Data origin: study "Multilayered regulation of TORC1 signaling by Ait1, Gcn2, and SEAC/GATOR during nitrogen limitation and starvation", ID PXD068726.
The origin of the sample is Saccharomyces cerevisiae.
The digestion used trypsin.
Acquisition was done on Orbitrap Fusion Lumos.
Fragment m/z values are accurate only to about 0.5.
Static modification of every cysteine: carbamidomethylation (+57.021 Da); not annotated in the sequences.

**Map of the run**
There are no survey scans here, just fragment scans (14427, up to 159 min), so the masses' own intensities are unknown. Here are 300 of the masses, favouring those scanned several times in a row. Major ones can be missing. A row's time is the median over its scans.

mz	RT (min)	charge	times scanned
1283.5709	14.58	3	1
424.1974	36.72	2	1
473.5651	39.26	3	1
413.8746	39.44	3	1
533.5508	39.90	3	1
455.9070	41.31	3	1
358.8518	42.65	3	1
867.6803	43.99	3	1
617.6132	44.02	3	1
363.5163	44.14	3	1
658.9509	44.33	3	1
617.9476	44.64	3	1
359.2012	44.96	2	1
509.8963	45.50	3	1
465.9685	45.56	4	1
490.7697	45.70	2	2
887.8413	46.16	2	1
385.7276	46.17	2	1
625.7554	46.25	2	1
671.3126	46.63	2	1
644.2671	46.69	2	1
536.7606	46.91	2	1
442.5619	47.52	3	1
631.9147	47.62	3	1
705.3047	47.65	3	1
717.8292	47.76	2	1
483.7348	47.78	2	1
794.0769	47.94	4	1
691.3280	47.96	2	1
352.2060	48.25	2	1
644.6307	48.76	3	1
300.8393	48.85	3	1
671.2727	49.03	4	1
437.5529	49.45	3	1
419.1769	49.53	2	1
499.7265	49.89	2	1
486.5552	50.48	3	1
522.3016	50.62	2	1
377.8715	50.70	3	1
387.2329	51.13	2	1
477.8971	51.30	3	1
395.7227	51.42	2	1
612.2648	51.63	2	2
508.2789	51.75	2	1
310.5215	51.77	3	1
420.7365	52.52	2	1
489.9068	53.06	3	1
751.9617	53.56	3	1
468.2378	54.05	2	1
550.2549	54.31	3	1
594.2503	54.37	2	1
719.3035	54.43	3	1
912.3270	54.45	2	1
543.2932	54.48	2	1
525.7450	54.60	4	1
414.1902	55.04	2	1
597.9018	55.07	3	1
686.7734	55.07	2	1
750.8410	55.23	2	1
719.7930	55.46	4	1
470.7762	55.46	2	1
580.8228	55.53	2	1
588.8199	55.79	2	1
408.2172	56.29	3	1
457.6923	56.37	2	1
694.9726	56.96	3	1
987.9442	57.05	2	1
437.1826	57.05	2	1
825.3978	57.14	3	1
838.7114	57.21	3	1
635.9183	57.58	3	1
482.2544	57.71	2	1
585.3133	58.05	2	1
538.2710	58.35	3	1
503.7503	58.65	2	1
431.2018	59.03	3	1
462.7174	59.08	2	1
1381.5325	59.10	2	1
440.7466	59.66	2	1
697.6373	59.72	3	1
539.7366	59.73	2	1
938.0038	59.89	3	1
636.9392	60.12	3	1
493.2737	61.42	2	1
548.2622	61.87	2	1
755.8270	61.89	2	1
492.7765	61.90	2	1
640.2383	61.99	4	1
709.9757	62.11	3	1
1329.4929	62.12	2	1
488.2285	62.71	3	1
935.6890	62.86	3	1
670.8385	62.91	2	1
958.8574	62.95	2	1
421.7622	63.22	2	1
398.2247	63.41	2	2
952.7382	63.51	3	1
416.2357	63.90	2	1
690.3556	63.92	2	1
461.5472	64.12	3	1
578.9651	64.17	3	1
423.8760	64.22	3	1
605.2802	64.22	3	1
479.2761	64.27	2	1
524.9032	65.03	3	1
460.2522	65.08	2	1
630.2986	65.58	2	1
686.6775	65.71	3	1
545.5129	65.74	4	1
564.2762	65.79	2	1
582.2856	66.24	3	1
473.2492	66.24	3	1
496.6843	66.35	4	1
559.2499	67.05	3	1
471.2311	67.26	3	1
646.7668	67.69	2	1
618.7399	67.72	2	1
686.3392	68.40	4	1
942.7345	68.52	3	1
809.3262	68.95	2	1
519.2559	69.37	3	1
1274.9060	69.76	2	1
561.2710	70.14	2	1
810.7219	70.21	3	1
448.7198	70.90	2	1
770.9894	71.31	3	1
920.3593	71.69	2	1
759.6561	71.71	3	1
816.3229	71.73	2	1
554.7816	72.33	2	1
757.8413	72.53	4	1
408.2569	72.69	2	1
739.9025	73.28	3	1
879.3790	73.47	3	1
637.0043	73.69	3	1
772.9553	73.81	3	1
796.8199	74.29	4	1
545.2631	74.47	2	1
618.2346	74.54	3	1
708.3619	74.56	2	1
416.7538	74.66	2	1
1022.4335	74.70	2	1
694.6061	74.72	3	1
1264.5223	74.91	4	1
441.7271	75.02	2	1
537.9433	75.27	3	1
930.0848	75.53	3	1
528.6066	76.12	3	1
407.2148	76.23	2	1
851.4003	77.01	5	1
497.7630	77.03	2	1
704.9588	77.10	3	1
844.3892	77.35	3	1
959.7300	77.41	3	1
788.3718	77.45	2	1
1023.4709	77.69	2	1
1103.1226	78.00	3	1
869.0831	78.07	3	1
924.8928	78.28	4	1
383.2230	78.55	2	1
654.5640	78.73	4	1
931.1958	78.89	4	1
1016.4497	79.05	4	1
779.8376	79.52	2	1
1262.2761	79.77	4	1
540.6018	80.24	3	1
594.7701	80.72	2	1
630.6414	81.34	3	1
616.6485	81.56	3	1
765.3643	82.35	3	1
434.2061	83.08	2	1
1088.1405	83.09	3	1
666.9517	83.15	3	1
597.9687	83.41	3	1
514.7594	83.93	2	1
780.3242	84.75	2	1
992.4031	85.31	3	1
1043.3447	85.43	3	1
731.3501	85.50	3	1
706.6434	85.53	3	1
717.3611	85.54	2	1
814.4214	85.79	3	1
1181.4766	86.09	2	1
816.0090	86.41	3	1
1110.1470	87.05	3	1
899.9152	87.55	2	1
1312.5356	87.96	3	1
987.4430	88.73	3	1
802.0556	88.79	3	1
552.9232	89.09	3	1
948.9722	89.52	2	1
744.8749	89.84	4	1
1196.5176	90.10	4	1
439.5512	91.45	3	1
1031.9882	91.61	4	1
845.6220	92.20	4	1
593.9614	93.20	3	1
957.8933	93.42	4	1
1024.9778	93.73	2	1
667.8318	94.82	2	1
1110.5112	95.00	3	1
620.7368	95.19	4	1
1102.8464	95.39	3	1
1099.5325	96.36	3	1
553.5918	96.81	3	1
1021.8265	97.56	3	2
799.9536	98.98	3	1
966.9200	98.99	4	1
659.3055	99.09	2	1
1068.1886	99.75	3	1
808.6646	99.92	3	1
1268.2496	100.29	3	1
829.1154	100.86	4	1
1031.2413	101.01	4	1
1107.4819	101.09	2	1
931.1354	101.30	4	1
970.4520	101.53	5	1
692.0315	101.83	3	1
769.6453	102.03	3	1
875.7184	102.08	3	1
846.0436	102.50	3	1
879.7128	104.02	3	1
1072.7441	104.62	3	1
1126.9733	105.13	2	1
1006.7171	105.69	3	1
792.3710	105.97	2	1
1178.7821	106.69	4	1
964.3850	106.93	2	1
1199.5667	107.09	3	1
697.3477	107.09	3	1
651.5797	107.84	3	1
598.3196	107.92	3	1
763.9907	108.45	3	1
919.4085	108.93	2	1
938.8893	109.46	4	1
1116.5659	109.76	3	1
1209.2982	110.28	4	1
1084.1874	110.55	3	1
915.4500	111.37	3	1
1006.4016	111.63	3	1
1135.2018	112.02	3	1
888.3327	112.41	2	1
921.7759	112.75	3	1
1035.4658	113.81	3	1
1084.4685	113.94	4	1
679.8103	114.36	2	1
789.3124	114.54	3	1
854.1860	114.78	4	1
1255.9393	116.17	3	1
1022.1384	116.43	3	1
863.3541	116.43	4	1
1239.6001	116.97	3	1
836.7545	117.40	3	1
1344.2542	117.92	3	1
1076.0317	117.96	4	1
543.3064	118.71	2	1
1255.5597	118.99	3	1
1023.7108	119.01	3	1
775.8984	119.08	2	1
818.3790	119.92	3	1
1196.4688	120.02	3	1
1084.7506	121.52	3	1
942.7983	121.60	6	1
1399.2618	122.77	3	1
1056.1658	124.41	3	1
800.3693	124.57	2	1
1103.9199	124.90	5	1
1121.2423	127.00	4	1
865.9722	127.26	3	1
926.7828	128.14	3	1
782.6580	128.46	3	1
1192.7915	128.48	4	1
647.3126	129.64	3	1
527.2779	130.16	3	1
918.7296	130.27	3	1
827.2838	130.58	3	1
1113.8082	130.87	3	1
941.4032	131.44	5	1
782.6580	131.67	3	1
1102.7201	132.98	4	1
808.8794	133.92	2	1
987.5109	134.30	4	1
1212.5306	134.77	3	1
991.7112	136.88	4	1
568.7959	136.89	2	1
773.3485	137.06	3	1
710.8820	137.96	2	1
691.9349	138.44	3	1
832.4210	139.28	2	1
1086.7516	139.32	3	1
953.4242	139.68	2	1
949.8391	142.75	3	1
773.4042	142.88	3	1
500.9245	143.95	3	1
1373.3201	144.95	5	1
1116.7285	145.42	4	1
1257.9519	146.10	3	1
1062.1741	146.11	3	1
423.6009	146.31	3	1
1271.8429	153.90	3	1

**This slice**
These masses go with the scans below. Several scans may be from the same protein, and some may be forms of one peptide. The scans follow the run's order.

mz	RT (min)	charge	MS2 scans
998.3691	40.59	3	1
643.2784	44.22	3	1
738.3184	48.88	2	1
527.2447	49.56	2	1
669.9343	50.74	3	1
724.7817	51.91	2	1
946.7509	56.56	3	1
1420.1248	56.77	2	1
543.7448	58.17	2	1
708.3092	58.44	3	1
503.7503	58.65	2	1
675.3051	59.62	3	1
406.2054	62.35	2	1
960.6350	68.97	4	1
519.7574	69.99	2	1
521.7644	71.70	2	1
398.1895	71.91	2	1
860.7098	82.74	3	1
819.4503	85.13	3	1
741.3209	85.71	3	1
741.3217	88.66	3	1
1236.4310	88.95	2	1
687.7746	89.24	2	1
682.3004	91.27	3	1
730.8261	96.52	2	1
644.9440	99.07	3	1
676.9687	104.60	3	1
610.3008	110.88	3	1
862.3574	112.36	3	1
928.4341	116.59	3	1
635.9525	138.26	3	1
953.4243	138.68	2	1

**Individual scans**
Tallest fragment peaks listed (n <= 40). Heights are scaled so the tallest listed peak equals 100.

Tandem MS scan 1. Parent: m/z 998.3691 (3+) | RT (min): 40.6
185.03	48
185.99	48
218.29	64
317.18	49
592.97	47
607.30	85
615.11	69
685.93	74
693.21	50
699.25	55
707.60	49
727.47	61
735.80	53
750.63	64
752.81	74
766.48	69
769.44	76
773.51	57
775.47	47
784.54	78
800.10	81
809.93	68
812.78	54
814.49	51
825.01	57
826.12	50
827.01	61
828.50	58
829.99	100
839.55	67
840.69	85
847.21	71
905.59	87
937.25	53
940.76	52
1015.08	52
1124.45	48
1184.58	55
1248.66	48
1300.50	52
Assigned peaks: 218.29 (y2 +AK) | 607.30 (y5 +DCN) | 1184.58 (y10) | 592.97 (y10++) | 707.60 (y12++ +ND) | 800.10 (y14++ +AN) | 905.59 (b16++ or b8) | 937.25 (y16++ or y8)
Candidate peptides:
- ANSDCNDKTDCNANNDCSNESDCNAK	strong

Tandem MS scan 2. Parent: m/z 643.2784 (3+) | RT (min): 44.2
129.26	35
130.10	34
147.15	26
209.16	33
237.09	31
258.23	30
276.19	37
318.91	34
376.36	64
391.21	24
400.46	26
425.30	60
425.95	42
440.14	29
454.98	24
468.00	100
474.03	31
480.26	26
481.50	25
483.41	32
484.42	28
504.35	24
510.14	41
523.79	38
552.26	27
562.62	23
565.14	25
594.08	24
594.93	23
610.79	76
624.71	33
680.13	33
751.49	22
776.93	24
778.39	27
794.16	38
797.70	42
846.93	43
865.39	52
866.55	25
Assigned peaks: 147.15 (y1 +K) | 276.19 (y2 +E) | 391.21 (y3 +D) | 565.14 (y5 +SS) | 680.13 (y6 +D) | 794.16 (y7 +N) | 865.39 (y8 +A) | 237.09 (b2 +HV) | 480.26 (b4 +SR) | 425.30 (b7++ +SS[+79.9663]D) | 624.71 (b11++) | 318.91 (b6-H3PO4++) | 751.49 (b7-H3PO4) | 376.36 (b7-H3PO4++) | 209.16 (a2) | 483.41 (b9-H3PO4++ or y9++) | 610.79 (prec-H3PO4+++) | 866.55 (y8 13C)
Candidate peptides:
- HVSRSS[+79.9663]DITANDSSDEK	weak
- HVSRS[+79.9663]SDITANDSSDEK	very weak
- HVS[+79.9663]RSSDITANDSSDEK	very weak
The site of the modification is ambiguous.

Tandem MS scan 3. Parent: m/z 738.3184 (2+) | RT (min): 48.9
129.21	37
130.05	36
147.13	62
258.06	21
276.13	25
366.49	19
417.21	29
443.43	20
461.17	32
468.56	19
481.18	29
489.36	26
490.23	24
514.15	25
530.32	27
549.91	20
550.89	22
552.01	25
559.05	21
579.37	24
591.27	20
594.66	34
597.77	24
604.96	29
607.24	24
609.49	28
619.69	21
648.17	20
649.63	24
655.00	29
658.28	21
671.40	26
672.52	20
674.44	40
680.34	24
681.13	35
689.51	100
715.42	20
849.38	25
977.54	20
Assigned peaks: 147.13 (y1 +K) | 276.13 (y2 +E) | 591.27 (y5 +TTI) | 849.38 (y7 +EE) | 977.54 (y8 +K) | 489.36 (y8++) | 655.00 (y11++ +SED) | 129.21 (y1-H2O) | 258.06 (y2-H2O) | 481.18 (b4-H2O) | 658.28 (b6-H3PO4) | 552.01 (b10-H3PO4++) | 689.51 (prec-H3PO4++)
Candidate peptides:
- S[+79.9663]SEDKEETTIEK	moderate
- SS[+79.9663]EDKEETTIEK	very weak
The site of the modification is ambiguous.

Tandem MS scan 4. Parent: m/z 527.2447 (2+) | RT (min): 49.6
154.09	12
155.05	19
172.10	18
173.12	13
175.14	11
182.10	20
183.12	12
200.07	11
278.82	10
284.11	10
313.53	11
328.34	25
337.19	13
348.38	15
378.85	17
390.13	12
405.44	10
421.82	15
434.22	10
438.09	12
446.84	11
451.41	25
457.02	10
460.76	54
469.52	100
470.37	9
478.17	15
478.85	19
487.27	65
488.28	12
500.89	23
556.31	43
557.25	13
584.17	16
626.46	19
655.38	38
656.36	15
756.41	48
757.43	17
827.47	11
Assigned peaks: 175.14 (y1 +R) | 390.13 (y3 +NT) | 487.27 (y4 +P) | 200.07 (b2 +QA) | 556.31 (y5-H3PO4) | 278.82 (y5-H3PO4++) | 655.38 (y6-H3PO4) | 756.41 (y7-H3PO4) | 827.47 (y8-H3PO4) | 182.10 (b2-H2O) | 284.11 (b3-NH3) | 172.10 (a2) | 478.17 (prec-H3PO4++) | 488.28 (y4 13C) | 557.25 (y5-H3PO4 13C) | 656.36 (y6-H3PO4 13C) | 757.43 (y7-H3PO4 13C)
Candidate peptides:
- QATVS[+79.9663]PNTR	moderate
- QAT[+79.9663]VSPNTR	very weak
The site of the modification is ambiguous.

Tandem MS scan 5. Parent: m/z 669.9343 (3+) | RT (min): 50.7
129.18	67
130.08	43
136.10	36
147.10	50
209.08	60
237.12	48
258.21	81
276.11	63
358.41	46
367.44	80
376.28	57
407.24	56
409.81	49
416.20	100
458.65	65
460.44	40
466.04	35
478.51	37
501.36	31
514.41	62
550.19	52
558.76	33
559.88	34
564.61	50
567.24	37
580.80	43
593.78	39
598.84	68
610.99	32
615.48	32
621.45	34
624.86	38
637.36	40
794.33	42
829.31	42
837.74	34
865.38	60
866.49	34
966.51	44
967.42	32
Assigned peaks: 147.10 (y1 +K) | 276.11 (y2 +E) | 794.33 (y7) | 865.38 (y8 +A) | 966.51 (y9 +T) | 237.12 (b2 +HV) | 416.20 (b7-H3PO4++) | 209.08 (a2) | 637.36 (prec-H3PO4+++) | 866.49 (y8 13C) | 967.42 (y9 13C)
Candidate peptides:
- HVSRS[+79.9663]S[+79.9663]DITANDSSDEK	weak
- HVS[+79.9663]RSS[+79.9663]DITANDSSDEK	very weak
- HVS[+79.9663]RS[+79.9663]SDITANDSSDEK	very weak
The site of the modification is ambiguous.

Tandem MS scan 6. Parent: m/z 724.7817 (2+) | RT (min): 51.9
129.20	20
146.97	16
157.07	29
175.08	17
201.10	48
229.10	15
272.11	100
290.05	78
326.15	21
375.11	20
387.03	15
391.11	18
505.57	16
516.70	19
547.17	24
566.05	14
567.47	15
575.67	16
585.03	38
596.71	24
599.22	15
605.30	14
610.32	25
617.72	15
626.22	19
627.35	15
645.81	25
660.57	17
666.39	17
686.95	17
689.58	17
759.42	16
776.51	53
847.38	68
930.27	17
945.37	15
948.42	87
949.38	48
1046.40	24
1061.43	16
Assigned peaks: 391.11 (y3 +DEK) | 945.37 (y8) | 1046.40 (y9 +T) | 175.08 (b2 +SS) | 290.05 (b3 +D) | 129.20 (y1-H2O) | 547.17 (y5-H3PO4) | 847.38 (y8-H3PO4) | 948.42 (y9-H3PO4) | 1061.43 (y10-H3PO4) | 157.07 (b2-H2O) | 272.11 (b3-H2O) | 375.11 (a4) | 146.97 (y1 or a2) | 949.38 (y9-H3PO4 13C)
Candidate peptides:
- SSDITANDSS[+79.9663]DEK	moderate
- SSDITANDS[+79.9663]SDEK	very weak
The site of the modification is ambiguous.

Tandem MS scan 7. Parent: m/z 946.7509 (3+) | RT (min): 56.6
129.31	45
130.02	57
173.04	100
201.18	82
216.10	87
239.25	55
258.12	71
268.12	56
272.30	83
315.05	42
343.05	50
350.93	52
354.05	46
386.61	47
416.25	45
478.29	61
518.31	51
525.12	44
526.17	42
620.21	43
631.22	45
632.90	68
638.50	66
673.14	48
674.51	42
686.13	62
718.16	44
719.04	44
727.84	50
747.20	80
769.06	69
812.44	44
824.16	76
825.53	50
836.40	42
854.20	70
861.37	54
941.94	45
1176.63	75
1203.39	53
Assigned peaks: 518.31 (y4) | 747.20 (y6 +ND) | 861.37 (y7 +N) | 1176.63 (y10 +SNN) | 201.18 (b2 +SL) | 315.05 (b3 +N) | 416.25 (b4 +T) | 718.16 (b15++) | 173.04 (a2)
Candidate peptides:
- SLNTSGISNSSGTNNNNSNNNNDNEQK	strong

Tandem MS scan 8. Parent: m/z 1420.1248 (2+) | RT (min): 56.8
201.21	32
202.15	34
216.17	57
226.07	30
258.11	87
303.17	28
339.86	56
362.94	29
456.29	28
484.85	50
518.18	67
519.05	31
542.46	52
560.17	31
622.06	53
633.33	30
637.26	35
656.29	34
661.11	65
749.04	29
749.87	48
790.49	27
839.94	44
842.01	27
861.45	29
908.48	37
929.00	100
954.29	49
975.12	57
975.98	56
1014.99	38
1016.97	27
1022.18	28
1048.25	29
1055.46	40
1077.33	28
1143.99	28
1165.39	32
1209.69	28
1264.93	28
Assigned peaks: 518.18 (y4) | 633.33 (y5 +D) | 861.45 (y7 +NN) | 975.12 (y8 +N) | 201.21 (b2 +SL) | 560.17 (b6) | 1048.25 (b11) | 656.29 (b7-NH3) | 1077.33 (a12) | 519.05 (y4 13C)
Candidate peptides:
- SLNTSGISNSSGTNNNNSNNNNDNEQK selected as M+1	strong

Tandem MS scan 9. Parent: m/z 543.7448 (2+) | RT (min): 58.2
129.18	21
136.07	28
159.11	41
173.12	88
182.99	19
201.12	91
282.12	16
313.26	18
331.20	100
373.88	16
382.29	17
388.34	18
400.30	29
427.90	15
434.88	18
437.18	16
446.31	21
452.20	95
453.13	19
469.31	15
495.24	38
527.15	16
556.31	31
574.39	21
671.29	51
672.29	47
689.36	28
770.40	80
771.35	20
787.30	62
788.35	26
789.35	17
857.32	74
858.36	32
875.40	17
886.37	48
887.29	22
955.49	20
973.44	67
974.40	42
Assigned peaks: 331.20 (y3 +PSK) | 672.29 (y6 +SSS[+79.9663]) | 787.30 (y7 +D) | 886.37 (y8 +V) | 973.44 (y9 +S) | 201.12 (b2 +IS) | 129.18 (y1-H2O) | 313.26 (y3-H2O) | 400.30 (y4-H3PO4) | 574.39 (y6-H3PO4) | 689.36 (y7-H3PO4) | 434.88 (y8-H2O++) | 875.40 (y9-H3PO4) | 955.49 (y9-H2O) | 182.99 (b2-H2O) | 282.12 (b3-H2O) | 173.12 (a2) | 495.24 (prec-H3PO4++) | 887.29 (y8 13C) | 974.40 (y9 13C)
Candidate peptides:
- ISVDSSS[+79.9663]PSK	strong

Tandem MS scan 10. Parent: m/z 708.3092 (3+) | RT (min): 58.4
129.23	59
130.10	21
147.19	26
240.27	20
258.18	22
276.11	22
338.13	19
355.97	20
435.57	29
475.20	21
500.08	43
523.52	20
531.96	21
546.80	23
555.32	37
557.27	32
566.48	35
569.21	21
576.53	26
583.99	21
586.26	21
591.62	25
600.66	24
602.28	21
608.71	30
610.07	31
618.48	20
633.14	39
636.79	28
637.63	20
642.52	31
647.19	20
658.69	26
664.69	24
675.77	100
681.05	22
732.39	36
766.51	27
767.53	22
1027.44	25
Assigned peaks: 147.19 (y1 +K) | 276.11 (y2 +E) | 475.20 (y4 +AQ) | 732.39 (y7 +GTV) | 435.57 (y8++ +H) | 500.08 (y9++ +E) | 557.27 (y10++ +D) | 129.23 (y1-H2O) | 258.18 (y2-H2O) | 1027.44 (b9-H3PO4) | 647.19 (b11-H3PO4++) | 766.51 (b6 or b13-H2O++) | 675.77 (prec-H3PO4+++)
Candidate peptides:
- VDDLRS[+79.9663]DEDEHGTVAQEK	very strong

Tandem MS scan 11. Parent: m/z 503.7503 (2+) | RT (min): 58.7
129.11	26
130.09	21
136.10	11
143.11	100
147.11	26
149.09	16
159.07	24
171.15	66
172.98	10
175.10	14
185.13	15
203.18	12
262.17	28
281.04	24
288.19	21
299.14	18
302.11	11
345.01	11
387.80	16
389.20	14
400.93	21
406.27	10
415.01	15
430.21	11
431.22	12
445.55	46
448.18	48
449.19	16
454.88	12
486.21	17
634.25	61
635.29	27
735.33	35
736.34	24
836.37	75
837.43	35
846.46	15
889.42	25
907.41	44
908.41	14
Assigned peaks: 147.11 (y1 +K) | 262.17 (y2 +D) | 448.18 (y3 +W) | 634.25 (y5 +GE) | 735.33 (y6 +T) | 836.37 (y7 +T) | 907.41 (y8 +A) | 171.15 (b2 +VA) | 430.21 (b5 +TTG) | 129.11 (y1-H2O) | 431.22 (y3-NH3) | 889.42 (y8-H2O) | 143.11 (a2) | 159.07 (imm(W)) | 449.19 (y3 13C) | 635.29 (y5 13C) | 837.43 (y7 13C) | 908.41 (y8 13C)
Candidate peptides:
- VATTGEWDK	very strong

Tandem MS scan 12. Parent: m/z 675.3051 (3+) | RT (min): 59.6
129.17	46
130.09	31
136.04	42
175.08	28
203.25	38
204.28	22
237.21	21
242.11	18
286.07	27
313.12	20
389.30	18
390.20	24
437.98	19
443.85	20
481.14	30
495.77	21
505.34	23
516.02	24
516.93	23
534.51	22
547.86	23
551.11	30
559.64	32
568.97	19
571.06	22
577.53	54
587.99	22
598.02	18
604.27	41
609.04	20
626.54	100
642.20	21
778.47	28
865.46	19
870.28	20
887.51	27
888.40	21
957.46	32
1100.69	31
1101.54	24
Assigned peaks: 175.08 (y1 +R) | 389.30 (y3 +TI) | 604.27 (y5 +SQ) | 778.47 (y7 +SS) | 865.46 (y8 +S) | 609.04 (y11++ +SS[+79.9663]P) | 203.25 (b2 +TT) | 286.07 (b3-H2O)
Candidate peptides:
- TTTASTASSSS[+79.9663]PSSSSQTIR	weak
- TTTASTASSS[+79.9663]SPSSSSQTIR	very weak
The site of the modification is ambiguous.

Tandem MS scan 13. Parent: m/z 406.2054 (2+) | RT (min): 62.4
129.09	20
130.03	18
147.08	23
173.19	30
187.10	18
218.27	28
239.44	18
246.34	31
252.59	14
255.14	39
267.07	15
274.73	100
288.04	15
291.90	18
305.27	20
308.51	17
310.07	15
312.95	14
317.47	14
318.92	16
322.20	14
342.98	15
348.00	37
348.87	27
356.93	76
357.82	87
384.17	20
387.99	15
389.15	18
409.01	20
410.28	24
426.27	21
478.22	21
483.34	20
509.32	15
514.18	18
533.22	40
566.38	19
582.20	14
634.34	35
Assigned peaks: 147.08 (y1 +K) | 246.34 (y2 +V) | 566.38 (b5) | 356.93 (prec-H3PO4++)
Candidate peptides:
- LT[+79.9663]SSPVK	very weak
- GDT[+79.9663]VLVK	very weak

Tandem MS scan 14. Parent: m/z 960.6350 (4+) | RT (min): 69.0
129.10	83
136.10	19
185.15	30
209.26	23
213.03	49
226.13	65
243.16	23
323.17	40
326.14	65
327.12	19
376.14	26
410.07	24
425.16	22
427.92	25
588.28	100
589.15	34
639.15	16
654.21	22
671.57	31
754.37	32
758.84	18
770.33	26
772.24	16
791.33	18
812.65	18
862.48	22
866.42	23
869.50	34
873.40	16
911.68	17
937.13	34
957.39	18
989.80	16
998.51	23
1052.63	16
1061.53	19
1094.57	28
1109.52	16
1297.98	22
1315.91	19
Assigned peaks: 376.14 (y3 +NDK) | 588.28 (y5 +PD) | 772.24 (y13++) | 758.84 (y19+++) | 770.33 (b7) | 869.50 (b8 +V) | 998.51 (b9 +E) | 129.10 (y1-H2O) | 185.15 (b2-H2O) | 1109.52 (b10-H2O) | 1297.98 (b22-NH3++ or b22-H2O++) | 589.15 (y5 13C)
Candidate peptides:
- SDNKPDIVEEET[+79.9663]EENKEDDSNNDKEST[+79.9663]PDNDK	very weak
- SDNKPDIVEEETEENKEDDSNNDKES[+79.9663]T[+79.9663]PDNDK	very weak
- SDNKPDIVEEETEENKEDDS[+79.9663]NNDKEST[+79.9663]PDNDK	very weak
- SDNKPDIVEEET[+79.9663]EENKEDDSNNDKES[+79.9663]TPDNDK	very weak
The site of the modification is ambiguous.

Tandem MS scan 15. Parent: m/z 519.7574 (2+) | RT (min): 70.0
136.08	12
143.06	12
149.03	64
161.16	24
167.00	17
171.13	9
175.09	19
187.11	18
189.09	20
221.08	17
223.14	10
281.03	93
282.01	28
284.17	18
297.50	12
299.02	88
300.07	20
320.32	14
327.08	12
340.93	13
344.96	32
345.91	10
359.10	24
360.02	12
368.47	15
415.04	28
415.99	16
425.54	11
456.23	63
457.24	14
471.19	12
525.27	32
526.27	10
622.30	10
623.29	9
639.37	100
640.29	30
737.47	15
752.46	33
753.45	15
Assigned peaks: 175.09 (y1 +R) | 359.10 (y3 +AI) | 456.23 (y4 +P) | 737.47 (y6 +NS[+79.9663]) | 189.09 (b2 +ST) | 525.27 (y5-H3PO4) | 639.37 (y6-H3PO4) | 320.32 (y6-H3PO4++) | 752.46 (y7-H3PO4) | 171.13 (b2-H2O) | 284.17 (b3-H2O) | 161.16 (a2) | 457.24 (y4 13C) | 526.27 (y5-H3PO4 13C) | 640.29 (y6-H3PO4 13C) | 753.45 (y7-H3PO4 13C)
Candidate peptides:
- STINS[+79.9663]PAIR	very strong

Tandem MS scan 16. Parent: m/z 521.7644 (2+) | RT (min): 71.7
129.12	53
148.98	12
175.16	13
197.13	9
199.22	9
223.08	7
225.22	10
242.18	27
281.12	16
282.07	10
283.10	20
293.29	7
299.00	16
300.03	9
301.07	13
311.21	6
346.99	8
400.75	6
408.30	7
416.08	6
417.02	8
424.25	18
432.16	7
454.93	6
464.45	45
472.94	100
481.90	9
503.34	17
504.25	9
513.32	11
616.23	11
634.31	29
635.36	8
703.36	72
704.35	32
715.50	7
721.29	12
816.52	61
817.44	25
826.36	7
Assigned peaks: 175.16 (y1 +R) | 416.08 (y3 +QL) | 503.34 (y4 +S) | 634.31 (y5 +M) | 242.18 (b2 +KL) | 703.36 (y6-H3PO4) | 816.52 (y7-H3PO4) | 225.22 (b2-NH3) | 311.21 (b3-H3PO4) | 472.94 (prec-H3PO4++) | 635.36 (y5 13C) | 704.35 (y6-H3PO4 13C) | 817.44 (y7-H3PO4 13C)
Candidate peptides:
- KLS[+79.9663]MSQLR	very strong

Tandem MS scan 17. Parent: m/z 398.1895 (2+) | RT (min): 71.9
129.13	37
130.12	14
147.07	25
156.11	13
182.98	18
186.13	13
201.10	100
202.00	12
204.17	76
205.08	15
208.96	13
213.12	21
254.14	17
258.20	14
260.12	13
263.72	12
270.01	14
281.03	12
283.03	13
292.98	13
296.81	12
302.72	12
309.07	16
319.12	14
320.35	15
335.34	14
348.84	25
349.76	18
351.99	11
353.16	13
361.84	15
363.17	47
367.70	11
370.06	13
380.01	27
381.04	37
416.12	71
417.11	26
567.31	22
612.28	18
Assigned peaks: 147.07 (y1 +K) | 204.17 (y2 +G) | 319.12 (y3 +D) | 416.12 (y4 +P) | 258.20 (y5++ +V) | 281.03 (b2 +IS[+79.9663]) | 380.01 (b3 +V) | 129.13 (y1-H2O) | 186.13 (y2-H2O) | 182.98 (b2-H3PO4) | 351.99 (a3) | 417.11 (y4 13C)
Candidate peptides:
- IS[+79.9663]VPDGK	strong

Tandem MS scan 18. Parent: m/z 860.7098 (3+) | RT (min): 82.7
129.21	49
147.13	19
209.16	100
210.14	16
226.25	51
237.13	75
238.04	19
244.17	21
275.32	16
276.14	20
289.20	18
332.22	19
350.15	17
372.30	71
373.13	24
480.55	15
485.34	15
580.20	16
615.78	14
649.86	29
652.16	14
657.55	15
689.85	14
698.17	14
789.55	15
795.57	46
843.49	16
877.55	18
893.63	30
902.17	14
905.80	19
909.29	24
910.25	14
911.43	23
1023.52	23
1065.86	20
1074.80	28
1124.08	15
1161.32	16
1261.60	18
Assigned peaks: 147.13 (y1 +K) | 275.32 (y2 +K) | 372.30 (y3 +P) | 485.34 (y4 +L) | 657.55 (y6 +TA) | 843.49 (y8 +EG) | 902.17 (y15++) | 237.13 (b2 +HV) | 350.15 (b3 +I) | 129.21 (y1-H2O) | 795.57 (y14-H3PO4++) | 332.22 (b3-H2O) | 698.17 (b12-H3PO4++) | 209.16 (a2) | 580.20 (b10++ or b14+++) | 893.63 (b8 or y15-NH3++) | 373.13 (y3 13C)
Candidate peptides:
- HVIADLEDHES[+79.9663]S[+79.9663]DEEGTALPKK	strong
- HVIADLEDHESS[+79.9663]DEEGT[+79.9663]ALPKK	very weak
The site of the modification is ambiguous.

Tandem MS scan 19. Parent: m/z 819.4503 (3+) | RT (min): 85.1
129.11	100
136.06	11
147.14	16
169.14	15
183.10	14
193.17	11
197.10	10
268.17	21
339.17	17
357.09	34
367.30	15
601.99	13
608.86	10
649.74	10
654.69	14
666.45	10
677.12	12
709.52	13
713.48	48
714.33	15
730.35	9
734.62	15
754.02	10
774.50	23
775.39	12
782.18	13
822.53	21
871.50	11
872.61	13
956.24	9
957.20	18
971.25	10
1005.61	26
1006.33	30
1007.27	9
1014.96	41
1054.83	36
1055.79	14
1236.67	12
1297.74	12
Assigned peaks: 147.14 (y1 +K) | 357.09 (y3 +PL) | 713.48 (y7) | 1236.67 (y13) | 709.52 (y14++ +T[+79.9663]) | 871.50 (y17++ +PAR) | 1006.33 (y20++ +VAV) | 1054.83 (y21++ +P) | 872.61 (b17++) | 129.11 (y1-H2O) | 339.17 (y3-H2O) | 1005.61 (y21-H3PO4++) | 193.17 (a2) | 136.06 (imm(Y)) | 714.33 (y7 13C)
Candidate peptides:
- GYKPVAVPART[+79.9663]PANAAVPASTPLK	moderate
- GYKPVAVPARTPANAAVPAST[+79.9663]PLK	very weak
The site of the modification is ambiguous.

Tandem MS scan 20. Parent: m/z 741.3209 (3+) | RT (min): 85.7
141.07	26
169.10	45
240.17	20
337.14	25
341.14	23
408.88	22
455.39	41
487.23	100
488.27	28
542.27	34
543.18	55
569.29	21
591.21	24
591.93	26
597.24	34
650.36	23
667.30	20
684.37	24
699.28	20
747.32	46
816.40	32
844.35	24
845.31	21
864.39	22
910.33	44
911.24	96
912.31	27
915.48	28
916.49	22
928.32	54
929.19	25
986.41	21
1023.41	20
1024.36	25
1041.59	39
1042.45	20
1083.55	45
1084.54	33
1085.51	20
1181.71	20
Assigned peaks: 487.23 (y4) | 650.36 (y5 +Y) | 747.32 (y6 +P) | 543.18 (y9++ +AVS[+79.9663]) | 1181.71 (y10 +P) | 591.21 (y10++) | 569.29 (b5) | 684.37 (b6 +D) | 1041.59 (b9 +EDL) | 816.40 (y7-H3PO4) | 408.88 (y7-H3PO4++) | 915.48 (y8-H3PO4) | 986.41 (y9-H3PO4) | 667.30 (b6-NH3) | 910.33 (b8-H2O) | 911.24 (b8-NH3) | 1023.41 (b9-H2O) | 1024.36 (b9-NH3) | 928.32 (b8 or y16++) | 488.27 (y4 13C) | 912.31 (b8-NH3 13C) | 1042.45 (b9 13C)
Candidate peptides:
- QTHSDDEDLPAVS[+79.9663]PYPNEK	very strong

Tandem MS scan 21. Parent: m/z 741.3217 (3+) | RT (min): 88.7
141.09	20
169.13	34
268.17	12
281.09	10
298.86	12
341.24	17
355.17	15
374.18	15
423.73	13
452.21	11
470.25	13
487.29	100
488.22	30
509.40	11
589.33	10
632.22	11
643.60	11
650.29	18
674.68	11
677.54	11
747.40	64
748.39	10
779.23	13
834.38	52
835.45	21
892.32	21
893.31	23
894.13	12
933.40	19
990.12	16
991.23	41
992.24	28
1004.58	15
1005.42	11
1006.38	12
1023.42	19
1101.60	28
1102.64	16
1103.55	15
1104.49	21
The same precursor as scan 20, but 3 min later. A modification may sit on another residue here, which would move the fragments between the two sites. Recurring here: scan 20's y4, y5 and y6.
Assigned peaks: 487.29 (y4) | 650.29 (y5 +Y) | 747.40 (y6 +P) | 834.38 (y7 +S) | 933.40 (y8 +V) | 1004.58 (y9 +A) | 1101.60 (y10 +P) | 893.31 (b7) | 470.25 (y4-NH3) | 632.22 (b5-NH3) | 991.23 (b8-NH3) | 1023.42 (b9-H3PO4) | 488.22 (y4 13C) | 748.39 (y6 13C) | 835.45 (y7 13C) | 894.13 (b7 13C) | 992.24 (b8-NH3 13C) | 1005.42 (y9 13C) | 1102.64 (y10 13C)
Candidate peptides:
- QTHS[+79.9663]DDEDLPAVSPYPNEK	weak
- QT[+79.9663]HSDDEDLPAVSPYPNEK	weak
The site of the modification is ambiguous.

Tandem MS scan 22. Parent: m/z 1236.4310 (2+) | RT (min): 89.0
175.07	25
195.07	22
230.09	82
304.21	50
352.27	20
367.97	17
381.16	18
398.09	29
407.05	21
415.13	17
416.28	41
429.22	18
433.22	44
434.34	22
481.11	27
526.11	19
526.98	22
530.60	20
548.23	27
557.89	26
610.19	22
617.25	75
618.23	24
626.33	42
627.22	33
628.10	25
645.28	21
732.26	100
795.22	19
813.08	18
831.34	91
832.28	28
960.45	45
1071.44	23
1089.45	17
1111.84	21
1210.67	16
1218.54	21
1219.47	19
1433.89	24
Assigned peaks: 175.07 (y1 +R) | 304.21 (y2 +E) | 433.22 (y3 +E) | 548.23 (y4 +D) | 230.09 (b2 +TQ) | 645.28 (b6) | 415.13 (y3-H2O) | 617.25 (y5-H3PO4) | 732.26 (y6-H3PO4) | 831.34 (y7-H3PO4) | 960.45 (y8-H3PO4) | 1089.45 (y9-H3PO4) | 1218.54 (y10-H3PO4) | 618.23 (y5-H3PO4 13C) | 832.28 (y7-H3PO4 13C) | 1219.47 (y10-H3PO4 13C)
Candidate peptides:
- TQNDGEIDS[+79.9663]DEEEVDS[+79.9663]DEER selected as M+1	very strong

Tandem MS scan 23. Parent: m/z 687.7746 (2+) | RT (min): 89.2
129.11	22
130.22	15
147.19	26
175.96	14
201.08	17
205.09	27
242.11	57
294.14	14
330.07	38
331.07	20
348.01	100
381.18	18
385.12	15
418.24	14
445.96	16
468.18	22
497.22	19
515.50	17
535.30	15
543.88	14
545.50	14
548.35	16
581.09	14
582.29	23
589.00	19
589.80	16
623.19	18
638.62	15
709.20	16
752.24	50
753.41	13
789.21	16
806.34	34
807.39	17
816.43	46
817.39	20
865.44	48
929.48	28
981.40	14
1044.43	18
Assigned peaks: 147.19 (y1 +K) | 294.14 (y2 +F) | 381.18 (y3 +S) | 468.18 (y4 +S) | 582.29 (y5 +N) | 816.43 (y7 +SM[+15.9949]) | 929.48 (y8 +I) | 1044.43 (y9 +D) | 331.07 (b2 +S[+79.9663]Y) | 445.96 (b3 +D) | 129.11 (y1-H2O) | 348.01 (b3-H3PO4) | 548.35 (b5-H3PO4) | 418.24 (a3) | 817.39 (y7 13C)
Candidate peptides:
- S[+79.9663]YDISM[+15.9949]NSSFK	strong

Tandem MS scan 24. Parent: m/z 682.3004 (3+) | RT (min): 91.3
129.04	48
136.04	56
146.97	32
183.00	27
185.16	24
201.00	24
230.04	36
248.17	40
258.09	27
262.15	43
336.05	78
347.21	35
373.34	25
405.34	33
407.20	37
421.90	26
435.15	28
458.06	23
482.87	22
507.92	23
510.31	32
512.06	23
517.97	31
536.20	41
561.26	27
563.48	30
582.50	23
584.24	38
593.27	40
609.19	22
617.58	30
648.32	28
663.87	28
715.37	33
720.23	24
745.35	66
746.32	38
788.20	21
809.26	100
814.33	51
Assigned peaks: 262.15 (y2 +SR) | 809.26 (y7) | 405.34 (y7++) | 814.33 (b6) | 458.06 (b7++ +T) | 129.04 (a1) | 715.37 (b5 or y13++) | 136.04 (imm(Y))
Candidate peptides:
- RYS[+79.9663]EVVTSSFPSM[+15.9949]TDSR	weak
- RY[+79.9663]SEVVTSSFPSM[+15.9949]TDSR	very weak
- RYSEVVT[+79.9663]SSFPSM[+15.9949]TDSR	very weak
The site of the modification is ambiguous.

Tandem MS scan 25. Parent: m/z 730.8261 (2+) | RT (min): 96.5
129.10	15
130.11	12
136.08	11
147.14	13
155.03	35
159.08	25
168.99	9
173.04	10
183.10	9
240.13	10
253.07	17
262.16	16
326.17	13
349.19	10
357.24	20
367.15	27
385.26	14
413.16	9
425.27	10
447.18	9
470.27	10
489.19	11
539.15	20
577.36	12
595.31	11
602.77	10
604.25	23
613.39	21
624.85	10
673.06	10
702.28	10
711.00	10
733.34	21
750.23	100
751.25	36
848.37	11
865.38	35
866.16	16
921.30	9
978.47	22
Assigned peaks: 147.14 (y1 +K) | 262.16 (y2 +D) | 425.27 (y3 +Y) | 539.15 (y4 +N) | 750.23 (y6 +PN) | 865.38 (y7 +D) | 978.47 (y8 +I) | 129.10 (y1-H2O) | 733.34 (y6-NH3) | 848.37 (y7-NH3) | 183.10 (b2-H3PO4) | 385.26 (b4-H3PO4) | 613.39 (b6-H3PO4) | 253.07 (a2) | 136.08 (imm(Y)) | 751.25 (y6 13C)
Candidate peptides:
- S[+79.9663]ITTIDPNNYDK	moderate
- SIT[+79.9663]TIDPNNYDK	very weak
The site of the modification is ambiguous.

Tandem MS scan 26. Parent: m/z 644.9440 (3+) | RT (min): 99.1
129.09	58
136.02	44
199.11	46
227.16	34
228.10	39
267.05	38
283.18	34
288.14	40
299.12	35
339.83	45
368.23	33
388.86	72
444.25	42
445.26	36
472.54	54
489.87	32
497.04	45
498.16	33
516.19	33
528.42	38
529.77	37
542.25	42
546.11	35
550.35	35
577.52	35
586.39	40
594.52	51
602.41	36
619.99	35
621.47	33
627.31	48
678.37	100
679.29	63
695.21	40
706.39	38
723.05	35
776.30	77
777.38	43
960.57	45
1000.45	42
Assigned peaks: 542.25 (y4) | 776.30 (y6 +PH) | 529.77 (b9++) | 444.25 (y4-H3PO4) | 678.37 (y6-H3PO4) | 368.23 (a3) | 777.38 (y6 13C)
Candidate peptides:
- NS[+79.9663]NNSFLNSVPHSVT[+79.9663]R	weak
- NSNNS[+79.9663]FLNSVPHSVT[+79.9663]R	very weak
- NS[+79.9663]NNSFLNSVPHS[+79.9663]VTR	very weak
The site of the modification is ambiguous.

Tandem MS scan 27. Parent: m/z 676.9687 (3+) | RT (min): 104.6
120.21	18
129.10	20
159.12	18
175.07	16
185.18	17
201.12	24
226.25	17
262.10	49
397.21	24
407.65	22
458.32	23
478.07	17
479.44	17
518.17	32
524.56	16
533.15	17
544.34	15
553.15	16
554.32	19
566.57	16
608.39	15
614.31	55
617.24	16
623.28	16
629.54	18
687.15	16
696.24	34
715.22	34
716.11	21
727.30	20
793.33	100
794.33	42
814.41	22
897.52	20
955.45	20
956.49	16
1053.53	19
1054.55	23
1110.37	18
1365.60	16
Assigned peaks: 175.07 (y1 +R) | 262.10 (y2 +S) | 478.07 (y4 +TD) | 696.24 (y6 +SM) | 793.33 (y7 +P) | 397.21 (y7++) | 608.39 (y11++) | 715.22 (b5) | 814.41 (b6 +V) | 407.65 (b6++) | 458.32 (b7++ +T) | 518.17 (b4-H3PO4) | 617.24 (b5-H3PO4) | 727.30 (b13-H3PO4++) | 129.10 (a1) | 120.21 (imm(F)) | 716.11 (b5 13C) | 794.33 (y7 13C)
Candidate peptides:
- RYS[+79.9663]EVVTSSFPSMTDSR	strong

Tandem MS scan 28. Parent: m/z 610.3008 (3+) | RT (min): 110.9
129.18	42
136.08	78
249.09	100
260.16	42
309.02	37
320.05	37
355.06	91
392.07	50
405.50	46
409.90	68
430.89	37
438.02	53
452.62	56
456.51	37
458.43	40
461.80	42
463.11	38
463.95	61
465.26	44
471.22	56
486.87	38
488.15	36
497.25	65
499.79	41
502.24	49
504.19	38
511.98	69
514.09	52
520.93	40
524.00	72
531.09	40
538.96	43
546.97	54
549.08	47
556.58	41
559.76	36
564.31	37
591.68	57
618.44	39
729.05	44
Assigned peaks: 260.16 (y2 +LK) | 504.19 (y4 +DE) | 618.44 (y5 +N) | 249.09 (a2) | 514.09 (b9++ or y9++) | 136.08 (imm(Y))
Candidate peptides:
- IYSSVAT[+79.9663]PQALNDELK	very weak
- IY[+79.9663]SSVATPQALNDELK	very weak
- IYS[+79.9663]SVATPQALNDELK	very weak
- IYSS[+79.9663]VATPQALNDELK	very weak
The site of the modification is ambiguous.

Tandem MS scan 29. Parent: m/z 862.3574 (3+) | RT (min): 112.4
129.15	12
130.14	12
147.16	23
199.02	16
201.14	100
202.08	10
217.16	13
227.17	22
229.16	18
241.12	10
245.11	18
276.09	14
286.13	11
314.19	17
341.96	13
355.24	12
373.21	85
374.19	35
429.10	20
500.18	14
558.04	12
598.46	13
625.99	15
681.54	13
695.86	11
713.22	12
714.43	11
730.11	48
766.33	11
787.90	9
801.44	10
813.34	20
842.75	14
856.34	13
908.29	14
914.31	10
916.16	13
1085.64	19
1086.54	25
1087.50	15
Assigned peaks: 147.16 (y1 +K) | 276.09 (y2 +E) | 373.21 (y3 +P) | 714.43 (y6 +NQV) | 1085.64 (y9 +SHF) | 681.54 (y11++ +FE) | 730.11 (y12++ +P) | 916.16 (y15++ +EQD) | 229.16 (b2 +DI) | 129.15 (y1-H2O) | 355.24 (y3-H2O) | 914.31 (b8-H3PO4) | 201.14 (a2)
Candidate peptides:
- DIDS[+79.9663]EDEQDPFESHFNQVPEK	very strong

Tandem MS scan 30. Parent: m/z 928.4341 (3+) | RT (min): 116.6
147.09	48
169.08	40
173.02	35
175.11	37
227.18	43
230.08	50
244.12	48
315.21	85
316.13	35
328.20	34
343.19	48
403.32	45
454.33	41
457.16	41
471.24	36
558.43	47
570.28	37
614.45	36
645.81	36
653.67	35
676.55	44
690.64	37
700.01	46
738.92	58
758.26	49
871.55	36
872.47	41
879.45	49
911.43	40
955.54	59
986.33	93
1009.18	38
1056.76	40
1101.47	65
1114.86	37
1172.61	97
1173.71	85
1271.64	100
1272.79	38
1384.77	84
Assigned peaks: no ion series assigned
Candidate peptides: unassigned

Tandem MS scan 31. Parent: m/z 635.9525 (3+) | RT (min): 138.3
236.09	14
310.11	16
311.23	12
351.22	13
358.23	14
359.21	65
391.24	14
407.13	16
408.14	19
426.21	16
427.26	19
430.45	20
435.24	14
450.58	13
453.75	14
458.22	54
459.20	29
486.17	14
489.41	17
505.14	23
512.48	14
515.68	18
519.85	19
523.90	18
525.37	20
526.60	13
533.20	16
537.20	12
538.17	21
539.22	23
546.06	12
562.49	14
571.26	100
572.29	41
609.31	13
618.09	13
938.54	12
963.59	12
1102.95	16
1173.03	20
Assigned peaks: 359.21 (y3 +PSR) | 458.22 (y4 +V) | 571.26 (y5 +L) | 426.21 (b5-H3PO4) | 539.22 (b6-H3PO4) | 538.17 (b10-H2O++) | 572.29 (y5 13C)
Candidate peptides:
- IGADS[+79.9663]IS[+79.9663]SSDEILVPSR	very weak
- IGADSIS[+79.9663]S[+79.9663]SDEILVPSR	very weak
- IGADSIS[+79.9663]SS[+79.9663]DEILVPSR	very weak
- IGADS[+79.9663]ISS[+79.9663]SDEILVPSR	very weak
The site of the modification is ambiguous.

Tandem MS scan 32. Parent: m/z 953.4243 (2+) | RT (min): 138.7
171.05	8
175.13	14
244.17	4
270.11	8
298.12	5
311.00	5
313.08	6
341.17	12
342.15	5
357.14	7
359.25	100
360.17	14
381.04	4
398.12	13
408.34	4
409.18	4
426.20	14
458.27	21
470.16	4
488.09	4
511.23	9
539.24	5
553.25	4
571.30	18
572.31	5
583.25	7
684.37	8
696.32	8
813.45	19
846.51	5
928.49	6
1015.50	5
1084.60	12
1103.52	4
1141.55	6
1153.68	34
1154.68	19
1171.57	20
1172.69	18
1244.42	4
Assigned peaks: 175.13 (y1 +R) | 359.25 (y3 +PS) | 458.27 (y4 +V) | 571.30 (y5 +L) | 684.37 (y6 +I) | 813.45 (y7 +E) | 928.49 (y8 +D) | 1015.50 (y9 +S) | 171.05 (b2 +IG) | 357.14 (b4 +AD) | 244.17 (y2-H2O) | 341.17 (y3-H2O) | 553.25 (y5-H2O) | 1084.60 (y10-H3PO4) | 1171.57 (y11-H3PO4) | 426.20 (b5-H3PO4) | 539.24 (b6-H3PO4) | 696.32 (a7) | 360.17 (y3 13C) | 572.31 (y5 13C) | 1172.69 (y11-H3PO4 13C)
Candidate peptides:
- IGADS[+79.9663]ISS[+79.9663]SDEILVPSR	moderate
- IGADS[+79.9663]IS[+79.9663]SSDEILVPSR	very weak
- IGADS[+79.9663]ISSS[+79.9663]DEILVPSR	very weak
The site of the modification is ambiguous.

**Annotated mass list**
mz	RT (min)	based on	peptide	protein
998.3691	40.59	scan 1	ANSDCNDKTDCNANNDCSNESDCNAK	HRK1
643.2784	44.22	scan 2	HVSRSS[+79.9663]DITANDSSDEK (site uncertain)	SKY1
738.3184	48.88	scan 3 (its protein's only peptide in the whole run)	S[+79.9663]SEDKEETTIEK (site uncertain)	ESF1 (rests on one peptide)
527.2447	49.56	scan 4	QATVS[+79.9663]PNTR (site uncertain)	MSN4
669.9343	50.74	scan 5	HVSRS[+79.9663]S[+79.9663]DITANDSSDEK (site uncertain)	SKY1
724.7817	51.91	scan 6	SSDITANDSS[+79.9663]DEK (site uncertain)	SKY1
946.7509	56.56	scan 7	SLNTSGISNSSGTNNNNSNNNNDNEQK	BEM2
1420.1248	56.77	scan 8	SLNTSGISNSSGTNNNNSNNNNDNEQK selected as M+1	BEM2
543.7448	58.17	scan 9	ISVDSSS[+79.9663]PSK	SLI15
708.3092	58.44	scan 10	VDDLRS[+79.9663]DEDEHGTVAQEK	RIF1
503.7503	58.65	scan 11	VATTGEWDK	PDC1
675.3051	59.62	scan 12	TTTASTASSSS[+79.9663]PSSSSQTIR (uncertain)	BEM2, if the peptide is right
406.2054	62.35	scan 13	LT[+79.9663]SSPVK (only a guess)	LRS4, if the peptide is right
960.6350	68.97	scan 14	SDNKPDIVEEET[+79.9663]EENKEDDSNNDKEST[+79.9663]PDNDK (only a guess)	HRK1, if the peptide is right
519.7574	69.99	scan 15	STINS[+79.9663]PAIR	SLI15
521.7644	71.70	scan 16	KLS[+79.9663]MSQLR	HRK1
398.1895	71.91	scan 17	IS[+79.9663]VPDGK	VTC3
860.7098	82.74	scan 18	HVIADLEDHES[+79.9663]S[+79.9663]DEEGTALPKK (site uncertain)	VTC3
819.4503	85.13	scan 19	GYKPVAVPART[+79.9663]PANAAVPASTPLK (site uncertain)	PDC1
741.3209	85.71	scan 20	QTHSDDEDLPAVS[+79.9663]PYPNEK	LYS1
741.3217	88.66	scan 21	QTHS[+79.9663]DDEDLPAVSPYPNEK (site uncertain)	LYS1
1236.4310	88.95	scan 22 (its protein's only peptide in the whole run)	TQNDGEIDS[+79.9663]DEEEVDS[+79.9663]DEER selected as M+1	ELF1 (rests on one peptide)
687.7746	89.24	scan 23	S[+79.9663]YDISM[+15.9949]NSSFK	MSN4
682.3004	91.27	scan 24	RYS[+79.9663]EVVTSSFPSM[+15.9949]TDSR (site uncertain)	MSN4
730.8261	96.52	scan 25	S[+79.9663]ITTIDPNNYDK (site uncertain)	MSN4
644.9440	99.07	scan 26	NS[+79.9663]NNSFLNSVPHSVT[+79.9663]R (site uncertain)	SKY1
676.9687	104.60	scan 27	RYS[+79.9663]EVVTSSFPSMTDSR	MSN4
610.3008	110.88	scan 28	IYSSVAT[+79.9663]PQALNDELK (site uncertain)	MSN4
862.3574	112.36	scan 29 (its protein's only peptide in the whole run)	DIDS[+79.9663]EDEQDPFESHFNQVPEK	UTP25 (rests on one peptide)
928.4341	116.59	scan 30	unlabelled	-
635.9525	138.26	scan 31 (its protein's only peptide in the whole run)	IGADS[+79.9663]IS[+79.9663]SSDEILVPSR (only a guess)	YCT1, if the peptide is right (rests on one peptide)
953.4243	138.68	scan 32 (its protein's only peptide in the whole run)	IGADS[+79.9663]ISS[+79.9663]SDEILVPSR (site uncertain)	YCT1 (rests on one peptide)

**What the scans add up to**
- Scans 1 and 16: 2 peptides of Serine/threonine-protein kinase HRK1 (HRK1, Q08732). These scans cover residues 137-144 and 581-606 of its 759 residues. Scan 14 may belong here too.
- Scans 2, 5, 6 and 26: 3 peptides of Serine/threonine-protein kinase SKY1 (SKY1, Q03656). These scans cover residues 330-346 and 441-456 of its 742 residues.
- Scans 4, 23, 24, 25, 27 and 28: 5 peptides of Zinc finger protein MSN4 (MSN4, P33749). These scans cover residues 136-151, 261-277, 488-498, 519-527 and 558-569 of its 630 residues.
- Scans 9 and 15: 2 peptides of Inner centromere protein SLI15 (SLI15, P38283). These scans cover residues 276-284 and 431-440 of its 698 residues.
- Scans 11 and 19: 2 peptides of Pyruvate decarboxylase isozyme 1 (PDC1, P06169). These scans cover residues 343-366 and 512-520 of its 563 residues.
- Scans 17 and 18: 2 peptides of Vacuolar transporter chaperone 3 complex subunit 3 (VTC3, Q02725). These scans cover residues 591-597 and 611-632 of its 835 residues.